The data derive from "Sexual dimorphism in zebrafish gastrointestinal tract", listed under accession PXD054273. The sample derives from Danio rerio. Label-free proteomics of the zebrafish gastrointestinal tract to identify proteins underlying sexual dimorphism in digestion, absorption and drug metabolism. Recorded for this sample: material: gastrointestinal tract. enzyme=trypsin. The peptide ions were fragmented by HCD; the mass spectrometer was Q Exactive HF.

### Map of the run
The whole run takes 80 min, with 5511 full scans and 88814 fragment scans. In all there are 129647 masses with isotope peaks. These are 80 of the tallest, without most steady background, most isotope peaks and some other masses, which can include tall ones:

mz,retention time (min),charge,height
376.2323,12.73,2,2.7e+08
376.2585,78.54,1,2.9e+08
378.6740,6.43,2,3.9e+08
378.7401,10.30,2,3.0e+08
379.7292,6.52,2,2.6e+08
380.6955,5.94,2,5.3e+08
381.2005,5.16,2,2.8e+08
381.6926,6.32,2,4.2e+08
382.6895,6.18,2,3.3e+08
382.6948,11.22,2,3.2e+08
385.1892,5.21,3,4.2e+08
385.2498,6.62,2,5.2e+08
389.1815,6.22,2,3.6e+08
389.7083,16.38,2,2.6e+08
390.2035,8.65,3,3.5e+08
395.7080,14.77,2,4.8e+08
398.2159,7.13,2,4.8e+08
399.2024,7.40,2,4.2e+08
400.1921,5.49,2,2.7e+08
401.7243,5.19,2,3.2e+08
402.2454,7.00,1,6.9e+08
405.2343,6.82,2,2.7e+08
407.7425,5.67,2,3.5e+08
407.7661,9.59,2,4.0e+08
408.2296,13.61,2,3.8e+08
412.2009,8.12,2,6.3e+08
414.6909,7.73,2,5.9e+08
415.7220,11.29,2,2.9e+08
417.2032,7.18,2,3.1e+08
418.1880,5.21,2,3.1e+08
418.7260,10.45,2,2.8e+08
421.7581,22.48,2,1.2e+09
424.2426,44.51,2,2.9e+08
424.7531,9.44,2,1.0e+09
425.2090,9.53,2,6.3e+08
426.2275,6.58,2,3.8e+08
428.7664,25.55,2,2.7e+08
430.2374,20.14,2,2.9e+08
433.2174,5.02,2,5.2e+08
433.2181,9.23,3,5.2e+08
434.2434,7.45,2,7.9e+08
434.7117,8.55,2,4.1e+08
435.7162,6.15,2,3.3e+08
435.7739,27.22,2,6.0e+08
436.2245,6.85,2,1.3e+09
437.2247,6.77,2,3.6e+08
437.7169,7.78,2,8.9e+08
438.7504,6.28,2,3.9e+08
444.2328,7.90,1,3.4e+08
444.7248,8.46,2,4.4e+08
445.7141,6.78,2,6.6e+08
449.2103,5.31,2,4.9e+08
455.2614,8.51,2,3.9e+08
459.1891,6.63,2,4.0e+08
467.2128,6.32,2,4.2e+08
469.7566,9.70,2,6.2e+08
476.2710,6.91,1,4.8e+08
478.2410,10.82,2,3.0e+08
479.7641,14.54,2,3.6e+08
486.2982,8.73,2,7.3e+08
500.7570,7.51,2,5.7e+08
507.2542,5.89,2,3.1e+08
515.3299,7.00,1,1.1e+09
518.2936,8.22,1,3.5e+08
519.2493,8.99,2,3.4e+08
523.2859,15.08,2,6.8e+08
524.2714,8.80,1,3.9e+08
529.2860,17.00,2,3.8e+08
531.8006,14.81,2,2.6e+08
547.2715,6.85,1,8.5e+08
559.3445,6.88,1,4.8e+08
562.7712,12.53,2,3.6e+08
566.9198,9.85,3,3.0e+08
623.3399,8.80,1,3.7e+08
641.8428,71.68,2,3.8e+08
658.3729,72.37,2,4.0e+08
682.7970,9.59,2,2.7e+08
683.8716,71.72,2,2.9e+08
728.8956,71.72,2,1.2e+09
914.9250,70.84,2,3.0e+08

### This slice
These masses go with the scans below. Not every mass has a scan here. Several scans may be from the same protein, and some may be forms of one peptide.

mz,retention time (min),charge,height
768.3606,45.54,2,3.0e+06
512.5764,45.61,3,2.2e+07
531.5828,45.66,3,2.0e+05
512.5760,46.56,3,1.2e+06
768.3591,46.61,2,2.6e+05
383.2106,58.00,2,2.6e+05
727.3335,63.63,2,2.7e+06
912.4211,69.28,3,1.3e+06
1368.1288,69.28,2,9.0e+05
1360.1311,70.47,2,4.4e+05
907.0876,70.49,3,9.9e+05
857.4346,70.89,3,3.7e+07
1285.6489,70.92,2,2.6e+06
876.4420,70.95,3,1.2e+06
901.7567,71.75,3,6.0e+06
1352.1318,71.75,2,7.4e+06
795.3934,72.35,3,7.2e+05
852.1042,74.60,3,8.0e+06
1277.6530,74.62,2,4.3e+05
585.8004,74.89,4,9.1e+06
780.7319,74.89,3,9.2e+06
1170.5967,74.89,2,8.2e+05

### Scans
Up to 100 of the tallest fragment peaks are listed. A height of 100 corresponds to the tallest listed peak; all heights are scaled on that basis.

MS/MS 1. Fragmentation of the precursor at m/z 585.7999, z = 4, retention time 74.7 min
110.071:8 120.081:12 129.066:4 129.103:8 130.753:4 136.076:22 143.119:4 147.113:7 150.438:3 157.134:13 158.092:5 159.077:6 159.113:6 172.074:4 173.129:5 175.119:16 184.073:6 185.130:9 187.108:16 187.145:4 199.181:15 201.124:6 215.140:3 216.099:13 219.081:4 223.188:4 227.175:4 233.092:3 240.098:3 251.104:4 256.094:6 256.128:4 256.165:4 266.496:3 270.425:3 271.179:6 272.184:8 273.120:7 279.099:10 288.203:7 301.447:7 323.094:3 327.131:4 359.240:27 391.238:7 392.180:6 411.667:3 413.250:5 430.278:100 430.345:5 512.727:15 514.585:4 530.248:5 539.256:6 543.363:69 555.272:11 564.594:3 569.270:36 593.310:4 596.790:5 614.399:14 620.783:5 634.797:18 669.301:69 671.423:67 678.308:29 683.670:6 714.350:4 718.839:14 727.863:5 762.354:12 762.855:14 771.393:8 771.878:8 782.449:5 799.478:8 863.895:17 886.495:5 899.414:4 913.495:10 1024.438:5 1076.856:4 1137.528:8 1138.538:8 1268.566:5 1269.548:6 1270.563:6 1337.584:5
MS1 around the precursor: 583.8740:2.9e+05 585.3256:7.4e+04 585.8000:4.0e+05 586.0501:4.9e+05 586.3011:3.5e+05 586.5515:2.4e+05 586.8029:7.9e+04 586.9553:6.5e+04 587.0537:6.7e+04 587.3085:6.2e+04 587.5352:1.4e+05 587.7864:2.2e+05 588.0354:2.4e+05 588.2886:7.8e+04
Top candidate: YDLAAHHSELMSVSQGAIAALR (confidence 99%)
Source protein: Carboxypeptidase B (cpb1, F1QJN9)
Labelled peaks: 430.278 [y4], 669.301 [b12-18^2], 543.363 [y5], 671.423 [y7], 569.270 [b10^2], 678.308 [b12^2], 359.240 [y3], 136.076 [immonium Y], 634.797 [b11^2], 863.895 [b16^2], 187.108 [internal SV], 175.119 [y1], 512.727 [b9^2], 614.399 [y6], 718.839 [b13-18^2], 762.855 [b14-18^2 13C], 157.134 [internal LA-28], 216.099 [internal SQ], 762.354 [b14-18^2], 279.099 [b2], 185.130 [internal LA], 272.184 [y5^2], 110.071 [immonium H], 1138.538 [b10 13C], 1137.528 [b10], 799.478 [y8], 273.120 [internal SQG], 288.203 [y2], 392.180 [b3], 271.179 [y2-17], 159.113 [internal SV-28], 1337.584 [b12-18], 158.092 [y1-17], 886.495 [y9], 782.449 [y8-17], 1024.438 [b9], 1268.566 [b11], 413.250 [y4-17], 899.414 [b17^2], 256.165 [internal LAA], 251.104 [a2], 219.081 [internal MS], 129.066 [internal GA]

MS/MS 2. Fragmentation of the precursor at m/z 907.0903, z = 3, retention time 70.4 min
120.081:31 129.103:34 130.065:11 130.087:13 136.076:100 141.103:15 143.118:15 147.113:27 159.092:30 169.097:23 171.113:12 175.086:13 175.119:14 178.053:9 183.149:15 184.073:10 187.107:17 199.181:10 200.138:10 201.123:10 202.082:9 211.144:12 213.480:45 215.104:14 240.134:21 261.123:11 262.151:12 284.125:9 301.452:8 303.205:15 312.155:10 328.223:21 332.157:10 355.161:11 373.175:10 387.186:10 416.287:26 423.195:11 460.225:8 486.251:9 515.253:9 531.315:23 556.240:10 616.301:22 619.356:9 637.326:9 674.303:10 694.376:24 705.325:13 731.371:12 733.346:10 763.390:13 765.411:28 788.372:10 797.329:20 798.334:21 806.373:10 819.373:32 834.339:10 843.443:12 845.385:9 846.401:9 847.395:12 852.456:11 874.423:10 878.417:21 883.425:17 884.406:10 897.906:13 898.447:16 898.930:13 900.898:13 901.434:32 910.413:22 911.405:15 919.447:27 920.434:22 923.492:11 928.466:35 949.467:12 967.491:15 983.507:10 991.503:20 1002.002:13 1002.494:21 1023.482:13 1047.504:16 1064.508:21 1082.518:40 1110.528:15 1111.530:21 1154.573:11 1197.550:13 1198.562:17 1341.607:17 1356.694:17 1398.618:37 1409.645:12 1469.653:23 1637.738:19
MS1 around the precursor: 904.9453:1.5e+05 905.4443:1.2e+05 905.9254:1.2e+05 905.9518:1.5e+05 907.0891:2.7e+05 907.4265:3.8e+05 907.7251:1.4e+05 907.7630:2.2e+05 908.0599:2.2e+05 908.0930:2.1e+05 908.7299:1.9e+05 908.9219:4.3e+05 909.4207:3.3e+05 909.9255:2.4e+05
Top candidate: YTSGPGAATIYPAAGGSDDW(ox)AYDLGVK (confidence 90%)
Source protein: Carboxypeptidase B (cpb1, F1QJN9)
Labelled peaks: 136.076 [immonium Y], 1082.518 [b11], 1398.618 [y13], 129.103 [y1-18], 901.434 [b10-18], 819.373 [y16^2], 159.092 [immonium W], 765.411 [y7], 147.113 [y1], 919.447 [b10], 416.287 [y4], 694.376 [y6], 531.315 [y5], 1469.653 [y14], 240.134 [internal PAA], 1064.508 [b11-18], 1637.738 [b18], 1198.562 [y10 13C], 1341.607 [y12], 303.205 [y3], 967.491 [y8], 1197.550 [y10], 130.087 [y1-17], 705.325 [b8], 900.898 [y17^2], 949.467 [y8-18], 788.372 [b9-18], 806.373 [b9], 184.073 [internal GGS-18], 202.082 [internal GGS]

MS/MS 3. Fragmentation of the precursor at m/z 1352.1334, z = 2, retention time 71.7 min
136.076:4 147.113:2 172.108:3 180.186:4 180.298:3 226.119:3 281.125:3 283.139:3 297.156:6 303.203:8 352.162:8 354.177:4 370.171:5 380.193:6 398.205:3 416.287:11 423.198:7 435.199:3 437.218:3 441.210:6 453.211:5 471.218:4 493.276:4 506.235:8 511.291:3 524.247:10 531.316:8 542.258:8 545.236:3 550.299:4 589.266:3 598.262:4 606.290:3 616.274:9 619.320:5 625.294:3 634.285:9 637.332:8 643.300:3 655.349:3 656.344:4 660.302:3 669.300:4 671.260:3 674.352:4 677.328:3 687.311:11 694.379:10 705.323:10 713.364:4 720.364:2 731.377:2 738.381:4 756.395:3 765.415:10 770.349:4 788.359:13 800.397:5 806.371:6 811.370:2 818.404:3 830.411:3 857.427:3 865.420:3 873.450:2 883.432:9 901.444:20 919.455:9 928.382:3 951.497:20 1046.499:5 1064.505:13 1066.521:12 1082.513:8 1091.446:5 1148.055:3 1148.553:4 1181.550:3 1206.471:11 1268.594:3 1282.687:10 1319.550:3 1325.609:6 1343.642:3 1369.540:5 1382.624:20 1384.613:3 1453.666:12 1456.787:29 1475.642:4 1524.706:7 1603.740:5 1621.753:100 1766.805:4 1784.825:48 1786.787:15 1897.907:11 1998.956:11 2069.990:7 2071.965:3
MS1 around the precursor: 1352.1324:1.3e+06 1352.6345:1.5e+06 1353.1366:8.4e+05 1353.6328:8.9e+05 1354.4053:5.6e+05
Relative to scan 2, the neutral mass is about 16.00 Da lighter. Recurring here: that scan's b10, b11, y1, y3, y4, y5, y6 and y7. Shifted by that mass: that scan's y8 to 951.497, y10 to 1181.550, y12 to 1325.609, y13 to 1382.624, y14 to 1453.666.
Top candidate: YTSGPGAATIYPAAGGSDDWAYDLGVK (confidence 99%)
Source protein: Carboxypeptidase B (cpb1, F1QJN9)
Labelled peaks: 1621.753 [y16], 1784.825 [y17], 901.444 [b10-18], 951.497 [y8], 1382.624 [y13], 1064.505 [b11-18], 788.359 [b9-18], 1453.666 [y14], 1066.521 [y9], 416.287 [y4], 1897.907 [y18], 1998.956 [y19], 687.311 [b8-18], 694.379 [y6], 765.415 [y7], 705.323 [b8], 634.285 [b7], 919.455 [b10], 616.274 [b7-18], 303.203 [y3], 531.316 [y5], 1082.513 [b11], 1524.706 [y15], 2069.990 [y20], 806.371 [b9], 441.210 [internal PAAGGS], 1325.609 [y12], 297.156 [internal PGAA], 1603.740 [y16-18], 1148.553 [y23^2 13C], 354.177 [internal PAAGG], 136.076 [immonium Y], 1766.805 [y17-18], 1268.594 [y11], 1181.550 [y10], 226.119 [internal PGA], 677.328 [a8], 545.236 [b6-18], 511.291 [internal PGAATI], 606.290 [a7], 1148.055 [y23^2], 283.139 [internal GPGA], 398.205 [internal PGAAT], 147.113 [y1]

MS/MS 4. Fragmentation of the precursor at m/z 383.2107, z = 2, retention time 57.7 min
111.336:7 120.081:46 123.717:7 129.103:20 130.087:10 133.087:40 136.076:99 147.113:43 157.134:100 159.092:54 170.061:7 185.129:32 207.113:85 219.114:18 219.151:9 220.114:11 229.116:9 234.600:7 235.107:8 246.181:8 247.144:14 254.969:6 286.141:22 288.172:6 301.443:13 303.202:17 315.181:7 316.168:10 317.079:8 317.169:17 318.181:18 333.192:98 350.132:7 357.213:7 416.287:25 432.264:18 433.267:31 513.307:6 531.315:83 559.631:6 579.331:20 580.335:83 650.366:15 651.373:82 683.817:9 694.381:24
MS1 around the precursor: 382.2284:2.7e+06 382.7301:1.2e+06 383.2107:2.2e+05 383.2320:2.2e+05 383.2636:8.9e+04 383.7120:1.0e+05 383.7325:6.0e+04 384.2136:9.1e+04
Compared with scan 3, this peptide measures about 1937.85 Da lighter. The peaks in common include that scan's y1, y3, y4, y5 and y6.
Top candidate: AYDLGVK (confidence 99%)
Source protein: Carboxypeptidase B (cpb1, F1QJN9)
Labelled peaks: 136.076 [immonium Y], 207.113 [a2], 531.315 [y5], 147.113 [y1], 416.287 [y4], 694.381 [y6], 286.141 [internal DLG], 129.103 [y1-18], 303.202 [y3], 130.087 [y1-17], 246.181 [y2], 235.107 [b2], 350.132 [b3], 513.307 [y5-18]

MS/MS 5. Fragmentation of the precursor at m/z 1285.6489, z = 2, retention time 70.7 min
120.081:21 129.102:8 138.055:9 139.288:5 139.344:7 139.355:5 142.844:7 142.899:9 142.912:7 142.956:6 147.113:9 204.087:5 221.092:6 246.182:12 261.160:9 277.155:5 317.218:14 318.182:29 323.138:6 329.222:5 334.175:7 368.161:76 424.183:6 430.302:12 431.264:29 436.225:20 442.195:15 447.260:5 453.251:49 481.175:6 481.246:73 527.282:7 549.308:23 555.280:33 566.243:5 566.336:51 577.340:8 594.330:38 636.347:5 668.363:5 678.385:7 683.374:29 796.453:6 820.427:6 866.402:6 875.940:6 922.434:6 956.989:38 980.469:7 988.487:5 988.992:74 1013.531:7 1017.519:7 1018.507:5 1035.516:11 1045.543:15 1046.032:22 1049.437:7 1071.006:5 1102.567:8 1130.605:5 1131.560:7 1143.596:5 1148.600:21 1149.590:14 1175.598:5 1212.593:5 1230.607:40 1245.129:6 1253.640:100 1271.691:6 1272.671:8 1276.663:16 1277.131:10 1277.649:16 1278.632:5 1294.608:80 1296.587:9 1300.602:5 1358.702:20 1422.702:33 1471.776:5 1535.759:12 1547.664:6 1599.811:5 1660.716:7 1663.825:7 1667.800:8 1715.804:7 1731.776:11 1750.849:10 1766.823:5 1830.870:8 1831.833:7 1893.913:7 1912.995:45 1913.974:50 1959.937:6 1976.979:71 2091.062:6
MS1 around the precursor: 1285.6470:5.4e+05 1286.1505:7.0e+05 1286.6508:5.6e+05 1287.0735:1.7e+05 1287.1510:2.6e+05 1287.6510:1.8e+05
Top candidate: YGFLLPESQIKPTC(cam)EETM(ox)LAVK (confidence 99%)
Source protein: Carboxypeptidase B (cpb1, F1QJN9)
Labelled peaks: 1294.608 [y11], 368.161 [b3], 988.992 [y17^2], 481.246 [b4], 1976.979 [y17], 566.336 [a5], 453.251 [a4], 1230.607 [y11-64], 956.989 [y17-64^2], 594.330 [b5], 555.280 [internal PESQI], 1422.702 [y12], 431.264 [internal GFLL], 683.374 [internal PESQIK], 318.182 [internal GFL], 1148.600 [b10], 120.081 [immonium F], 1358.702 [y12-64], 1276.663 [p-18^2], 1045.543 [y18^2], 442.195 [internal PESQ], 317.218 [y3], 246.182 [y2], 430.302 [y4], 1035.516 [b9], 1277.131 [p-17^2], 1750.849 [y15], 147.113 [y1], 261.160 [internal FL], 129.102 [y1-18], 577.340 [y5], 980.469 [y17-17^2], 1013.531 [y18-64^2], 1131.560 [b10-17], 1663.825 [y14], 678.385 [y6], 1017.519 [b9-18], 875.940 [y15^2], 1959.937 [y17-17], 820.427 [b7], 221.092 [b2], 988.487 [b17-18^2], 1175.598 [y20^2], 1471.776 [y13-64], 1071.006 [b18^2], 1212.593 [b21^2], 1130.605 [b10-18]

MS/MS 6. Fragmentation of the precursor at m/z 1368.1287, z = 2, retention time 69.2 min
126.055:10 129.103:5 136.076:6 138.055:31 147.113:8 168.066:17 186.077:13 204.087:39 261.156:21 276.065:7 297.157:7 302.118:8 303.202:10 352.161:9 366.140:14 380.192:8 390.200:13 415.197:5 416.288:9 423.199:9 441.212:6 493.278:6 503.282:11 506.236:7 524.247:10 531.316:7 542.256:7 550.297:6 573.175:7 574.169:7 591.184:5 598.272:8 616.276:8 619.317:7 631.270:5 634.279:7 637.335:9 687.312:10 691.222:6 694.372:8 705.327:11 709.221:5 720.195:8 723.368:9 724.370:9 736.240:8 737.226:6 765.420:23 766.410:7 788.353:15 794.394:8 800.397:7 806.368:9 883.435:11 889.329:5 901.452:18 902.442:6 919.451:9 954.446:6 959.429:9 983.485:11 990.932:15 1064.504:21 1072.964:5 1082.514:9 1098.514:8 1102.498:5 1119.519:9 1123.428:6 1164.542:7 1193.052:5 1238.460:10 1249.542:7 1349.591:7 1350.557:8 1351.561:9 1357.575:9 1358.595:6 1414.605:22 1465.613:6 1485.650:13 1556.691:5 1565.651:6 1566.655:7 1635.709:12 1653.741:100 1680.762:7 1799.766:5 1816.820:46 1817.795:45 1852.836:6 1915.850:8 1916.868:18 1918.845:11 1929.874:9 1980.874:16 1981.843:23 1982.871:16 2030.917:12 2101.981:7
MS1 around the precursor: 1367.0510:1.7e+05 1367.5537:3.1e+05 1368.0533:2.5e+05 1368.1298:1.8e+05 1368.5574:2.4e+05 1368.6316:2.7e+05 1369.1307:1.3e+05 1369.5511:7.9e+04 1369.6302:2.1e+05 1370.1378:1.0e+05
Against scan 3, the neutral mass is about 31.99 Da heavier. The peaks in common include scan 3's b10, b11, y1, y3, y4, y5, y6 and y7. Shifted by that mass: that scan's y8 to 983.485, y9 to 1098.514, y12 to 1357.575, y13 to 1414.605, y14 to 1485.650.
Top candidate: YTSGPGAATIYPAAGGSDDW(diox)AYDLGVK (confidence 90%)
Source protein: Carboxypeptidase B (cpb1, F1QJN9)
Labelled peaks: 1653.741 [y16], 1816.820 [y17], 765.420 [y7], 1414.605 [y13], 1064.504 [b11-18], 901.452 [b10-18], 788.353 [b9-18], 1485.650 [y14], 1635.709 [y16-18], 2030.917 [y19], 705.327 [b8], 983.485 [y8], 687.312 [b8-18], 303.202 [y3], 1929.874 [y18], 1082.514 [b11], 416.288 [y4], 919.451 [b10], 1357.575 [y12], 806.368 [b9], 1098.514 [y9], 694.372 [y6], 616.276 [b7-18], 147.113 [y1], 297.157 [internal PGAA], 634.279 [b7], 531.316 [y5], 2101.981 [y20], 441.212 [internal PAAGGS], 136.076 [immonium Y], 1799.766 [y17-17], 1556.691 [y15], 129.103 [y1-18]

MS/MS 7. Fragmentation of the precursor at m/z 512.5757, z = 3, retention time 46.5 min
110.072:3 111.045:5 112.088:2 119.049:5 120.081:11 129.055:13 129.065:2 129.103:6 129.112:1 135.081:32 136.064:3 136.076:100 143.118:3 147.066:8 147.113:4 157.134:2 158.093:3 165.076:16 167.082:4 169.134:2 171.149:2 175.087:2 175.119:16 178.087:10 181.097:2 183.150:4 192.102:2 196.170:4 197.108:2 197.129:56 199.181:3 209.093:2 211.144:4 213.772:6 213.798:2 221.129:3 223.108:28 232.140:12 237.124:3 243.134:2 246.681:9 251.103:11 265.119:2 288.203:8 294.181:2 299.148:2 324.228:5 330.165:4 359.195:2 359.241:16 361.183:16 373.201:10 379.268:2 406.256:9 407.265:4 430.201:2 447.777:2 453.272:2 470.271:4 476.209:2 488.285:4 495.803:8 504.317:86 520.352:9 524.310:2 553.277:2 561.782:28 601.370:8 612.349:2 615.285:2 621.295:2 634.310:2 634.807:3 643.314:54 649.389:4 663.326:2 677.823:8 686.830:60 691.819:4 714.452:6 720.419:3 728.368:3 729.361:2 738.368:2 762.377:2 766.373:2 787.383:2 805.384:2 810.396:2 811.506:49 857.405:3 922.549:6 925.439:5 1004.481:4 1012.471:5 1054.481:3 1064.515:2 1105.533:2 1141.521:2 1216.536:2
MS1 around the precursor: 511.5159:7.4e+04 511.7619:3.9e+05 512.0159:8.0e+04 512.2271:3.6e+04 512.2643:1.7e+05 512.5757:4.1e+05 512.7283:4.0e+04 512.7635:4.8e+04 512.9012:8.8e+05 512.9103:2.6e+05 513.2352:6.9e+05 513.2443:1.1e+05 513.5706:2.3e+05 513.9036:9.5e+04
Top candidate: YSYTFELRDEGR (confidence 99%)
Source protein: Carboxypeptidase B (cpb1, F1QJN9)
Labelled peaks: 136.076 [immonium Y], 686.830 [y11^2], 643.314 [y10^2], 223.108 [a2], 561.782 [y9^2], 175.119 [y1], 361.183 [y3], 232.140 [y2], 120.081 [immonium F], 251.103 [b2], 373.201 [y6^2], 677.823 [y11-18^2], 1004.481 [y8-17], 634.807 [y10-18^2 13C], 728.368 [y6-17], 857.405 [y7-17], 237.124 [internal YT-28], 158.093 [y1-17], 476.209 [y4], 634.310 [y10-18^2], 265.119 [internal YT], 1105.533 [y9-17], 112.088 [immonium R-17], 181.097 [y3^2], 615.285 [y5-17], 243.134 [internal EL], 129.112 [immonium R]

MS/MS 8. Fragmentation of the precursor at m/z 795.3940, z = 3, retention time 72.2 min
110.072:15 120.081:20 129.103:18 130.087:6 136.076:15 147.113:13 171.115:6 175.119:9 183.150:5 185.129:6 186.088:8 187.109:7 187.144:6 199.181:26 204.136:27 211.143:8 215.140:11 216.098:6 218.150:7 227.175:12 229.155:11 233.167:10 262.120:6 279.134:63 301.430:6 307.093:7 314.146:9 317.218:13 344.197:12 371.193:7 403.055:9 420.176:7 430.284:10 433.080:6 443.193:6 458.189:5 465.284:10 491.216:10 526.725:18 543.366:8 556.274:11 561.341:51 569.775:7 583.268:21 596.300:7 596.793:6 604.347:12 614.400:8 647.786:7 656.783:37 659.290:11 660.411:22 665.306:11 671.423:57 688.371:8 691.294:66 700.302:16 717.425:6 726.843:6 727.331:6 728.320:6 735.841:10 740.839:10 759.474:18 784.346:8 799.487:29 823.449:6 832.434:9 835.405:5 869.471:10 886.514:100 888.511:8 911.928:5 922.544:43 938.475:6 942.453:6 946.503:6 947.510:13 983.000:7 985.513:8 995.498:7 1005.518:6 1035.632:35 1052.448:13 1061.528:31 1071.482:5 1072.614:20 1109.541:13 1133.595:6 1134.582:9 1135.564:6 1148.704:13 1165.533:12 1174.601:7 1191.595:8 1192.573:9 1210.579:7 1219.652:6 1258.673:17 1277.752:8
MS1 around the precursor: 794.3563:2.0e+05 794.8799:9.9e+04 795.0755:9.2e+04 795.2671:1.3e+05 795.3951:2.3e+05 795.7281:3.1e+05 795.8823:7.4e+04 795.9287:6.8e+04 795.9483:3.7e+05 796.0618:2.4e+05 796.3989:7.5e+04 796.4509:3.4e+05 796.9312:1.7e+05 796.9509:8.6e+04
Relative to scan 1, the neutral mass is about 43.99 Da heavier. Recurring here: scan 1's y1, y4, y5, y6, y7, y8 and y9. Shifted by that mass, divided by the ion's charge: that scan's b11^2 to 656.783, b12^2 to 700.302.
Top candidate: (fo)-YDLAAHHSELM(ox)SVSQGAIAALR (confidence 80%) or other (confidence 20%)
Source protein: Carboxypeptidase B (cpb1, F1QJN9), if the peptide is right
Labelled peaks: 886.514 [y9], 691.294 [b12-18^2], 671.423 [y7], 656.783 [b11^2], 799.487 [y8], 583.268 [b10^2], 1072.614 [y11], 526.725 [b9^2], 700.302 [b12^2], 136.076 [immonium Y], 110.072 [immonium H], 1052.448 [b9], 1165.533 [b10], 430.284 [y4], 740.839 [b13-18^2], 491.216 [b4], 175.119 [y1], 614.400 [y6], 784.346 [b14-18^2], 543.366 [y5], 647.786 [b11-18^2], 420.176 [b3], 371.193 [internal DLAA], 983.000 [y19^2], 307.093 [b2], 938.475 [y18-18^2], 1219.652 [y12]

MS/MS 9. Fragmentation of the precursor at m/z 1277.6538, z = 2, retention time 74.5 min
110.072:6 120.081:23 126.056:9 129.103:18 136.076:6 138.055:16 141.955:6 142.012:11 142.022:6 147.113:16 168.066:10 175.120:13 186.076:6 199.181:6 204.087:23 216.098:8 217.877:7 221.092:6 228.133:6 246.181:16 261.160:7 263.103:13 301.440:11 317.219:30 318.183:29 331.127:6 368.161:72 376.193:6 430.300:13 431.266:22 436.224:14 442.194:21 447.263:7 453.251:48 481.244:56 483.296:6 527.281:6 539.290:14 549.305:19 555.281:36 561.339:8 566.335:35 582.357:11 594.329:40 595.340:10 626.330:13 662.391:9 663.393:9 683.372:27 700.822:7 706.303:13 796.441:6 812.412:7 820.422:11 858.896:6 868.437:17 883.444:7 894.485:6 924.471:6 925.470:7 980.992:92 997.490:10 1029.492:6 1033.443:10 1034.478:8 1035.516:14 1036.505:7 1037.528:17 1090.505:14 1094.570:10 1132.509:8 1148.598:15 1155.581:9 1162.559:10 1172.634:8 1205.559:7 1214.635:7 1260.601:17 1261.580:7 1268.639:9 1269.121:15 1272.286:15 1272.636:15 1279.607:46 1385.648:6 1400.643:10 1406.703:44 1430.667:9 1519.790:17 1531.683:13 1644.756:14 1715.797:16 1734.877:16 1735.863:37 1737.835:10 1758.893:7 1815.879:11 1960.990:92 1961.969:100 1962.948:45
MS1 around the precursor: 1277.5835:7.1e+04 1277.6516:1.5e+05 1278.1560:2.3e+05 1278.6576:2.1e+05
Compared with scan 5, the neutral mass is about 15.99 Da lighter. Shared peaks include that scan's b5, b7, b9, b10, y1, y2, y3 and y4. Moved by the same mass, divided by the ion's charge: scan 5's y5 to 561.339, y6 to 662.391, y12 to 1406.703, y15 to 1734.877, y17^2 to 980.992.
Top candidate: YGFLLPESQIKPTC(cam)EETMLAVK (confidence 99%)
Source protein: Carboxypeptidase B (cpb1, F1QJN9)
Labelled peaks: 980.992 [y17^2], 368.161 [b3], 481.244 [b4], 453.251 [a4], 1406.703 [y12], 594.329 [b5], 555.281 [internal PESQI], 566.335 [a5], 317.219 [y3], 318.183 [internal GFL], 683.372 [internal PESQIK], 120.081 [immonium F], 431.266 [internal GFLL], 442.194 [internal PESQ], 129.103 [y1-18], 1037.528 [y18^2], 1519.790 [y13], 1260.601 [y11-18], 147.113 [y1], 246.181 [y2], 1734.877 [y15], 1148.598 [b10], 1035.516 [b9], 430.300 [y4], 820.422 [b7], 997.490 [b17^2], 1268.639 [p-18^2], 662.391 [y6], 561.339 [y5], 1261.580 [y11-17], 221.092 [b2], 136.076 [immonium Y]

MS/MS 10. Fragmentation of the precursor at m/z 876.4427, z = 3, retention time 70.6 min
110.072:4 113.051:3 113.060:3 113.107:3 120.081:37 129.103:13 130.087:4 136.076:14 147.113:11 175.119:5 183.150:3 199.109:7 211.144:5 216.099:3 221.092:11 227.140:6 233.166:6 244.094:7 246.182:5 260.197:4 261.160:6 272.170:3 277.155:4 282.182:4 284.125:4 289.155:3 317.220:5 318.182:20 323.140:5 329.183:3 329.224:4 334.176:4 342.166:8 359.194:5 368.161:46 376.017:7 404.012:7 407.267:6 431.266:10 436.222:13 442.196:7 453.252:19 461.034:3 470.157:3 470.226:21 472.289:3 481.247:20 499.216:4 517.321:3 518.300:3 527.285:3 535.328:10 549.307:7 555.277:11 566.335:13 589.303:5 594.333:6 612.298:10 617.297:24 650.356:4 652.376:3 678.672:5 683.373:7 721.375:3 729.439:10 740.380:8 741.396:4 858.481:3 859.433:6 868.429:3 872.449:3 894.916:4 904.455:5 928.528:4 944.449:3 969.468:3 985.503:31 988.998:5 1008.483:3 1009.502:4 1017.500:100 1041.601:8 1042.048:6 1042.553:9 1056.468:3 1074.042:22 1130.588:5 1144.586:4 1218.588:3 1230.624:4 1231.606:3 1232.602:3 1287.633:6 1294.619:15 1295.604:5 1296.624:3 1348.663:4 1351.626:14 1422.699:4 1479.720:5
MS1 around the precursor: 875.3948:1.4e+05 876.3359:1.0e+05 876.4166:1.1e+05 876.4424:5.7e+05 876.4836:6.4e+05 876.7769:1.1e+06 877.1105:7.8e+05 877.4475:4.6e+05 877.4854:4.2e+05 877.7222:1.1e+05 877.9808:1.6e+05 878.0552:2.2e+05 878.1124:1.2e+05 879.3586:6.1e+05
Top candidate: YGFLLPESQIKPTC(cam)E(cam)ETM(ox)LAVK (confidence 15%) or YGFLLPESQIKPTC(cam)EE(cam)TM(ox)LAVK (confidence 15%) or YGFLLPESQIK(cam)PTC(cam)EETM(ox)LAVK (confidence 5%) or other (confidence 65%)
Source protein: Carboxypeptidase B (cpb1, F1QJN9), if the peptide is right
Labelled peaks for the first candidate: 1017.500 [y17^2], 368.161 [b3], 120.081 [immonium F], 985.503 [y17-64^2], 1074.042 [y18^2], 318.182 [internal GFL], 481.247 [b4], 453.252 [a4], 1351.626 [y11], 136.076 [immonium Y], 566.335 [a5], 129.103 [y1-18], 555.277 [internal PESQI], 221.092 [b2], 147.113 [y1], 431.266 [internal GFLL], 1042.553 [y18-64^2 13C], 683.373 [internal PESQIK], 442.196 [internal PESQ], 594.333 [b5], 1042.048 [y18-64^2], 1287.633 [y11-64], 904.455 [y15^2], 1130.588 [y19^2], 1479.720 [y12], 317.220 [y3], 246.182 [y2], 130.087 [y1-17], 1008.483 [y17-18^2], 1232.602 [b21-17^2], 329.183 [internal SQI], 872.449 [y15-64^2]

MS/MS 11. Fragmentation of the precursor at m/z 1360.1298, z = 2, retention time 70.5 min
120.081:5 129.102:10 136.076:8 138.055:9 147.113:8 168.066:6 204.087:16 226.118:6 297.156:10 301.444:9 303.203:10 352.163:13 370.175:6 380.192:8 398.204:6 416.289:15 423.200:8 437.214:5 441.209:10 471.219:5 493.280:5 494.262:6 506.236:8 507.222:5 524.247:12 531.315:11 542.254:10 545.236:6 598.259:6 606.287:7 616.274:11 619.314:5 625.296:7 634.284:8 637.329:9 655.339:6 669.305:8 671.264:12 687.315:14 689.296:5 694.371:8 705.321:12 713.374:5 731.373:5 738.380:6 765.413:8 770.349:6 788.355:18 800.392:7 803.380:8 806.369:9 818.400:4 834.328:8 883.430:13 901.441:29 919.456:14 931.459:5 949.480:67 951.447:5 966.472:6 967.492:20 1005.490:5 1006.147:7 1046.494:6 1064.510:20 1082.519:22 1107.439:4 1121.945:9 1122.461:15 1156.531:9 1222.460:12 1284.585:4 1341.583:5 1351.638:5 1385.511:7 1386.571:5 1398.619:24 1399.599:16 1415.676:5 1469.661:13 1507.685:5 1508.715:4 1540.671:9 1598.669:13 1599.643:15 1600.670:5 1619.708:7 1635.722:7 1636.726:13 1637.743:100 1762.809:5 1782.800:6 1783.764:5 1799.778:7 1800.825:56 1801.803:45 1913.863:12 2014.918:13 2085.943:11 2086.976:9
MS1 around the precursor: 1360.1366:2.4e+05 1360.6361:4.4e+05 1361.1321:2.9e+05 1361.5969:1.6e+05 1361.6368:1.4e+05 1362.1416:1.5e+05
Same neutral mass as scan 2, at another charge and at about the same time. The peaks in common include that scan's y4, y5, y6, y7, y8, y12, y13 and y14.
Top candidate: YTSGPGAATIYPAAGGSDDW(ox)AYDLGVK (confidence 90%)
Source protein: Carboxypeptidase B (cpb1, F1QJN9)
Labelled peaks: 1637.743 [b18], 949.480 [y8-18], 1800.825 [y17], 901.441 [b10-18], 1398.619 [y13], 1082.519 [b11], 967.492 [y8], 1064.510 [b11-18], 788.355 [b9-18], 416.289 [y4], 687.315 [b8-18], 919.456 [b10], 2014.918 [y19], 1469.661 [y14], 1913.863 [y18], 705.321 [b8], 616.274 [b7-18], 2085.943 [y20], 531.315 [y5], 129.102 [y1-18], 303.203 [y3], 297.156 [internal PGAA], 441.209 [internal PAAGGS], 806.369 [b9], 1540.671 [y15], 694.371 [y6], 634.284 [b7], 765.413 [y7], 147.113 [y1], 136.076 [immonium Y], 606.287 [a7], 1619.708 [b18-18], 1782.800 [y17-18], 226.118 [internal PGA], 398.204 [internal PGAAT], 545.236 [b6-18], 1341.583 [y12], 1783.764 [y17-17], 1351.638 [p-17^2], 1284.585 [y11]

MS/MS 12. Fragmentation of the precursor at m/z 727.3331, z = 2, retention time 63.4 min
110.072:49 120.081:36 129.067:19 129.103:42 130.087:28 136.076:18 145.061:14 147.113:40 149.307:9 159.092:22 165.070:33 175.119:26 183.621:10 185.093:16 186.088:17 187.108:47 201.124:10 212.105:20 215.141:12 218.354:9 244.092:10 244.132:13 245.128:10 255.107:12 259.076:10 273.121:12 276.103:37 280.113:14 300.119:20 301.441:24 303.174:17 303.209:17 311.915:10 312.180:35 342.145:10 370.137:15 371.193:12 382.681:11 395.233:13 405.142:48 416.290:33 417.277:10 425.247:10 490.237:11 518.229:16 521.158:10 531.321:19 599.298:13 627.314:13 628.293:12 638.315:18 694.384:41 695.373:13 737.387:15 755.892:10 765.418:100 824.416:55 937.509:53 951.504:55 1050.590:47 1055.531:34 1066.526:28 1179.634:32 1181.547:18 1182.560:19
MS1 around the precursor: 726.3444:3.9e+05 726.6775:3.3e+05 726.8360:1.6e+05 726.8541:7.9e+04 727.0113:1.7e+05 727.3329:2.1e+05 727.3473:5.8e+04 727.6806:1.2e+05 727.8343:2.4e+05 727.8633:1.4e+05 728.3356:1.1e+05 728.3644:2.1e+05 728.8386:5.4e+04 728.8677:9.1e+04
Compared with scan 4, the neutral mass is about 688.24 Da heavier. Recurring here: scan 4's y1, y3, y4, y5 and y6.
Top candidate: AGGSDDWAYDLGVK (confidence 99%)
Source protein: Carboxypeptidase B (cpb1, F1QJN9)
Labelled peaks: 765.418 [y7], 951.504 [y8], 129.103 [y1-18], 694.384 [y6], 147.113 [y1], 416.290 [y4], 1066.526 [y9], 130.087 [y1-17], 159.092 [immonium W], 531.321 [y5], 129.067 [b2], 1182.560 [y10 13C], 136.076 [immonium Y], 1181.547 [y10], 186.088 [b3], 303.209 [y3], 370.137 [b5-18], 273.121 [b4], 255.107 [b4-18], 245.128 [a4]

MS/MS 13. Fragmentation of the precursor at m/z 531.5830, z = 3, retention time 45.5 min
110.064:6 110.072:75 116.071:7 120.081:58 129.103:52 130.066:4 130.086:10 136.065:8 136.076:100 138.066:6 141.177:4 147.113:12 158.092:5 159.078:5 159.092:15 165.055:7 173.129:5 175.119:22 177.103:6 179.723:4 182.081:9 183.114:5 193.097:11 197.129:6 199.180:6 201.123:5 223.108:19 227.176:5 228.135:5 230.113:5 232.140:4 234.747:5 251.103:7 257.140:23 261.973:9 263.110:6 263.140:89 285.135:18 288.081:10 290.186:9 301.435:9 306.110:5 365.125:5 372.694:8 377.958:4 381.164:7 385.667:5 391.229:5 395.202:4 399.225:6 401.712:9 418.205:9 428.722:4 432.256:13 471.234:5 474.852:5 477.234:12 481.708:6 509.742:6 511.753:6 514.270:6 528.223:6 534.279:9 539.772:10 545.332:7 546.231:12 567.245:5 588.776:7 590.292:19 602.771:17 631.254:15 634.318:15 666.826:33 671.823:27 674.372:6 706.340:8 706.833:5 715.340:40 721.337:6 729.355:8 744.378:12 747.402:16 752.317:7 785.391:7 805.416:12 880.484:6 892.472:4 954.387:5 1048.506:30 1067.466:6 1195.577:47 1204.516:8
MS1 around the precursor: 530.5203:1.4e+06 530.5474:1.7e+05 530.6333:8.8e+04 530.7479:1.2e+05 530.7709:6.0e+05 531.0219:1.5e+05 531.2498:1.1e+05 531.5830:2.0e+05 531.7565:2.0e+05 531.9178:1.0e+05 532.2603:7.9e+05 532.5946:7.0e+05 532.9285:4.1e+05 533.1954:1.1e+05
Relative to scan 7, this peptide measures about 57.02 Da heavier. Shared peaks include scan 7's b2, y1 and y2. Shifted by that mass, divided by the ion's charge: scan 7's y3 to 418.205, y6^2 to 401.712, y9^2 to 590.292, y10^2 to 671.823, y11^2 to 715.340.
Top candidate: YSYTFELRDE(cam)GR (confidence 65%) or YSYTFELRD(cam)EGR (confidence 10%) or other (confidence 25%)
Source protein: Carboxypeptidase B (cpb1, F1QJN9), if the peptide is right
Labelled peaks for the first candidate: 136.076 [immonium Y], 120.081 [immonium F], 715.340 [y11^2], 671.823 [y10^2], 175.119 [y1], 590.292 [y9^2], 223.108 [a2], 539.772 [y8^2], 418.205 [y3], 401.712 [y6^2], 706.340 [y11-18^2], 251.103 [b2], 785.391 [y6-17], 706.833 [y11-17^2], 158.092 [y1-17], 232.140 [y2]

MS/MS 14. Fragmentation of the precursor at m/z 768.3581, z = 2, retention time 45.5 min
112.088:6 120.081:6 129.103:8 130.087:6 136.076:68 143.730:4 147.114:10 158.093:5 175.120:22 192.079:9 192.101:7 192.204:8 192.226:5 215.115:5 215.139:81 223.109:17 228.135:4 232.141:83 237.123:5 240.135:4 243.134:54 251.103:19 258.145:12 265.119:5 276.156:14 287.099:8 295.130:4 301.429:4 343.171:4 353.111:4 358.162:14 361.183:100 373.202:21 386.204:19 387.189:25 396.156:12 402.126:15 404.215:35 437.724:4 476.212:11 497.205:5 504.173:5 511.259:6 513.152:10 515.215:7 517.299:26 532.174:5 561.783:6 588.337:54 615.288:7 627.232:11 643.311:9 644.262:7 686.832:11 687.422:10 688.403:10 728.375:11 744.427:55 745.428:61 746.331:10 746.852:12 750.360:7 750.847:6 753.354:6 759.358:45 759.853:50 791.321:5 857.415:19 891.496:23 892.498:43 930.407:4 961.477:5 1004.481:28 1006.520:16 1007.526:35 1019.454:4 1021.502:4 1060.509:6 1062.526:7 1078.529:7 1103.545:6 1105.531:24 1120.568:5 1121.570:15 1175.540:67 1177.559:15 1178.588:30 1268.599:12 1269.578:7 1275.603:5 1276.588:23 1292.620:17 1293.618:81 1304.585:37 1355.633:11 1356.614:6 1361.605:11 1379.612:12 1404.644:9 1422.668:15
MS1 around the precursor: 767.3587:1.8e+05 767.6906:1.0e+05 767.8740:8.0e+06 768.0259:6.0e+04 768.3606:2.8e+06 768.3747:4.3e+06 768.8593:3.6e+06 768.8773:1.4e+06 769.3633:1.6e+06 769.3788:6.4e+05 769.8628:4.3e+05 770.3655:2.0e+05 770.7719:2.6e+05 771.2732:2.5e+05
Same neutral mass as scan 7, in a different charge state. The peaks in common include scan 7's y1, y2, y3, y4, y6^2, y9^2, y10^2 and y11^2.
Top candidate: YSYTFELRDEGR (confidence 99%)
Source protein: Carboxypeptidase B (cpb1, F1QJN9)
Labelled peaks: 361.183 [y3], 232.141 [y2], 136.076 [immonium Y], 1175.540 [b9], 759.853 [p-17^2], 759.358 [p-18^2], 1304.585 [b10], 1004.481 [y8-17], 1105.531 [y9-17], 1276.588 [a10], 175.120 [y1], 373.202 [y6^2], 857.415 [y7-17], 251.103 [b2], 223.109 [a2], 396.156 [b3-18], 1268.599 [y10-17], 1355.633 [y11-17], 476.212 [y4], 1361.605 [b11], 686.832 [y11^2], 728.375 [y6-17], 643.311 [y10^2], 515.215 [b4], 615.288 [y5-17], 561.783 [y9^2], 1060.509 [b8], 112.088 [immonium R-17], 120.081 [immonium F], 511.259 [y8^2], 158.093 [y1-17], 265.119 [internal YT], 497.205 [b4-18], 215.115 [y2-17], 237.123 [internal YT-28], 791.321 [b6], 343.171 [y3-18], 1021.502 [y8], 437.724 [y7^2]
Probable co-eluting peptide: IEDGNDFGVAIQEK (2+), giving 147.114 [y1], 243.134 [b2], 276.156 [y2], 358.162 [b3], 404.215 [y3], 517.299 [y4], 588.337 [y5], 744.427 [y7], 891.496 [y8], 1006.520 [y9], 1120.568 [y10], 1292.620 [y12]

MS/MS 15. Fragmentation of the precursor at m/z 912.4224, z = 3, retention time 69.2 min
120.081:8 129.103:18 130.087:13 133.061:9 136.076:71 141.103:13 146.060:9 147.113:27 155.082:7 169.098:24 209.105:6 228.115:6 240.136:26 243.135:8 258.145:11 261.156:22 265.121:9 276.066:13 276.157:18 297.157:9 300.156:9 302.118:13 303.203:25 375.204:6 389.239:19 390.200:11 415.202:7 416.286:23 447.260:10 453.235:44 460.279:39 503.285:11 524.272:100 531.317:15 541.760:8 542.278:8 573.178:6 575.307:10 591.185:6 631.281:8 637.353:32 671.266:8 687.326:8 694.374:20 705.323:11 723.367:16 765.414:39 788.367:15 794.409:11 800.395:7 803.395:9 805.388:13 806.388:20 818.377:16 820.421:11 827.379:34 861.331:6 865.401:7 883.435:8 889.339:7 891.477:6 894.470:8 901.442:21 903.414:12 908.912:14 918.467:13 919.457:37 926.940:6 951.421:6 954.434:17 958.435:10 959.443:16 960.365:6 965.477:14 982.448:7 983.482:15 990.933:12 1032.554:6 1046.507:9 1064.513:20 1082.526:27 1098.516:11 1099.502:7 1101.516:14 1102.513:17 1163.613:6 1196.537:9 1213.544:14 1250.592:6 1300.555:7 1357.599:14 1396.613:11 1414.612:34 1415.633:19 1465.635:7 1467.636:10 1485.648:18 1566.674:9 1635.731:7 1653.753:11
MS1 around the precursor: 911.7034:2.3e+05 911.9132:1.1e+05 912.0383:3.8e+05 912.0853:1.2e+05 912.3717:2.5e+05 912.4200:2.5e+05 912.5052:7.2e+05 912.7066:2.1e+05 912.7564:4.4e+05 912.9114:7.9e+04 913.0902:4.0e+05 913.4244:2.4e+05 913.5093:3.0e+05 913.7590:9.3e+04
The same neutral mass as scan 6, at another charge and at about the same time. Shared peaks include scan 6's y6, y7, y8, y9, y12, y13, y14 and y16.
Top candidate: YTSGPGAATIYPAAGGSDDW(diox)AYDLGVK (confidence 90%)
Source protein: Carboxypeptidase B (cpb1, F1QJN9)
Labelled peaks: 136.076 [immonium Y], 765.414 [y7], 919.457 [b10], 827.379 [y16^2], 1414.612 [y13], 1082.526 [b11], 147.113 [y1], 240.136 [internal PAA], 303.203 [y3], 169.098 [internal PA], 416.286 [y4], 901.442 [b10-18], 694.374 [y6], 1064.513 [b11-18], 1485.648 [y14], 129.103 [y1-18], 818.377 [y16-18^2], 788.367 [b9-18], 983.482 [y8], 531.317 [y5], 965.477 [y8-18], 1357.599 [y12], 908.912 [y17^2], 1213.544 [y10], 130.087 [y1-17], 141.103 [internal PA-28], 1653.753 [y16], 1396.613 [y13-18], 705.323 [b8], 1098.516 [y9], 1467.636 [y14-18], 297.157 [internal PGAA], 265.121 [b2], 1300.555 [y11], 155.082 [internal GP], 1635.731 [y16-18], 1250.592 [b13]

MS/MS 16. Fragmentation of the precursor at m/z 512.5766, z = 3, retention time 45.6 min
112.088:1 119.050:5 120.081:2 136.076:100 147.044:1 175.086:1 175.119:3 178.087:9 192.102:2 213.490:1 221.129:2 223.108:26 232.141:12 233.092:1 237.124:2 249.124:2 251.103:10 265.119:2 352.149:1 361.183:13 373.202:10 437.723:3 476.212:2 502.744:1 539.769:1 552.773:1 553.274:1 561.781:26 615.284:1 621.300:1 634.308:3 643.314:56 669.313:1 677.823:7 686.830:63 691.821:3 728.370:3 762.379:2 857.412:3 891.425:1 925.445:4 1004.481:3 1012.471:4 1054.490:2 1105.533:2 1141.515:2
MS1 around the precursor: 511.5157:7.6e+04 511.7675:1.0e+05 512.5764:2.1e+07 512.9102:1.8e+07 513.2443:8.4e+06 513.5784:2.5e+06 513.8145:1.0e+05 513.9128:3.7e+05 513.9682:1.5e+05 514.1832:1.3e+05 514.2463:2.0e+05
The same precursor as scan 7. The peaks in common include scan 7's y1, y2, y3, y4, y6^2, y9^2, y10^2 and y11^2.
Top candidate: YSYTFELRDEGR (confidence 99%)
Source protein: Carboxypeptidase B (cpb1, F1QJN9)
Labelled peaks: 136.076 [immonium Y], 686.830 [y11^2], 643.314 [y10^2], 223.108 [a2], 561.781 [y9^2], 361.183 [y3], 232.141 [y2], 373.202 [y6^2], 251.103 [b2], 677.823 [y11-18^2], 857.412 [y7-17], 175.119 [y1], 634.308 [y10-18^2], 1004.481 [y8-17], 437.723 [y7^2], 728.370 [y6-17], 221.129 [internal TF-28], 476.212 [y4], 120.081 [immonium F], 237.124 [internal YT-28], 1105.533 [y9-17], 265.119 [internal YT], 249.124 [internal TF], 553.274 [y9-17^2], 352.149 [internal SYT], 233.092 [b2-18], 112.088 [immonium R-17], 615.284 [y5-17], 552.773 [y9-18^2], 502.744 [y8-17^2]

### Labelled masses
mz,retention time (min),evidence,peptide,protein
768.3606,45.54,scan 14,YSYTFELRDEGR,cpb1
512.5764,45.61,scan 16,YSYTFELRDEGR,cpb1
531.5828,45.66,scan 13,YSYTFELRDE(cam)GR (uncertain),"cpb1, if the peptide is right"
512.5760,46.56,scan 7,YSYTFELRDEGR,cpb1
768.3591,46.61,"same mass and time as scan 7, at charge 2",YSYTFELRDEGR,cpb1
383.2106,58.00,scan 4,AYDLGVK,cpb1
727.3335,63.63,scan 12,AGGSDDWAYDLGVK,cpb1
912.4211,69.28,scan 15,YTSGPGAATIYPAAGGSDDW(diox)AYDLGVK,cpb1
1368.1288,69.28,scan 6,YTSGPGAATIYPAAGGSDDW(diox)AYDLGVK,cpb1
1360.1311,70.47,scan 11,YTSGPGAATIYPAAGGSDDW(ox)AYDLGVK,cpb1
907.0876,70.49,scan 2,YTSGPGAATIYPAAGGSDDW(ox)AYDLGVK,cpb1
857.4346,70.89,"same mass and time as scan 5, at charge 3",YGFLLPESQIKPTC(cam)EETM(ox)LAVK,cpb1
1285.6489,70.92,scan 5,YGFLLPESQIKPTC(cam)EETM(ox)LAVK,cpb1
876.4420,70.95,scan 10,YGFLLPESQIKPTC(cam)E(cam)ETM(ox)LAVK (only a guess),"cpb1, if the peptide is right"
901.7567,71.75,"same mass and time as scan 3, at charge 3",YTSGPGAATIYPAAGGSDDWAYDLGVK,cpb1
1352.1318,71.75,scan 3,YTSGPGAATIYPAAGGSDDWAYDLGVK,cpb1
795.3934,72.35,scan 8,(fo)-YDLAAHHSELM(ox)SVSQGAIAALR (uncertain),"cpb1, if the peptide is right"
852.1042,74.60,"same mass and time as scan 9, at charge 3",YGFLLPESQIKPTC(cam)EETMLAVK,cpb1
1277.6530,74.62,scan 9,YGFLLPESQIKPTC(cam)EETMLAVK,cpb1
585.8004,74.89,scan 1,YDLAAHHSELMSVSQGAIAALR,cpb1
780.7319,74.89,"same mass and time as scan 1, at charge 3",YDLAAHHSELMSVSQGAIAALR,cpb1
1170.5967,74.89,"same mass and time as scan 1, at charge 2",YDLAAHHSELMSVSQGAIAALR,cpb1

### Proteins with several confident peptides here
- Scans 1, 2, 3, 4, 5, 6, 7, 9, 11, 12, 14, 15 and 16: 6 peptides of Carboxypeptidase B (cpb1, F1QJN9). These scans cover residues 317-338 and 345-405 of its 416 residues. Scans 8, 10 and 13 may belong here too.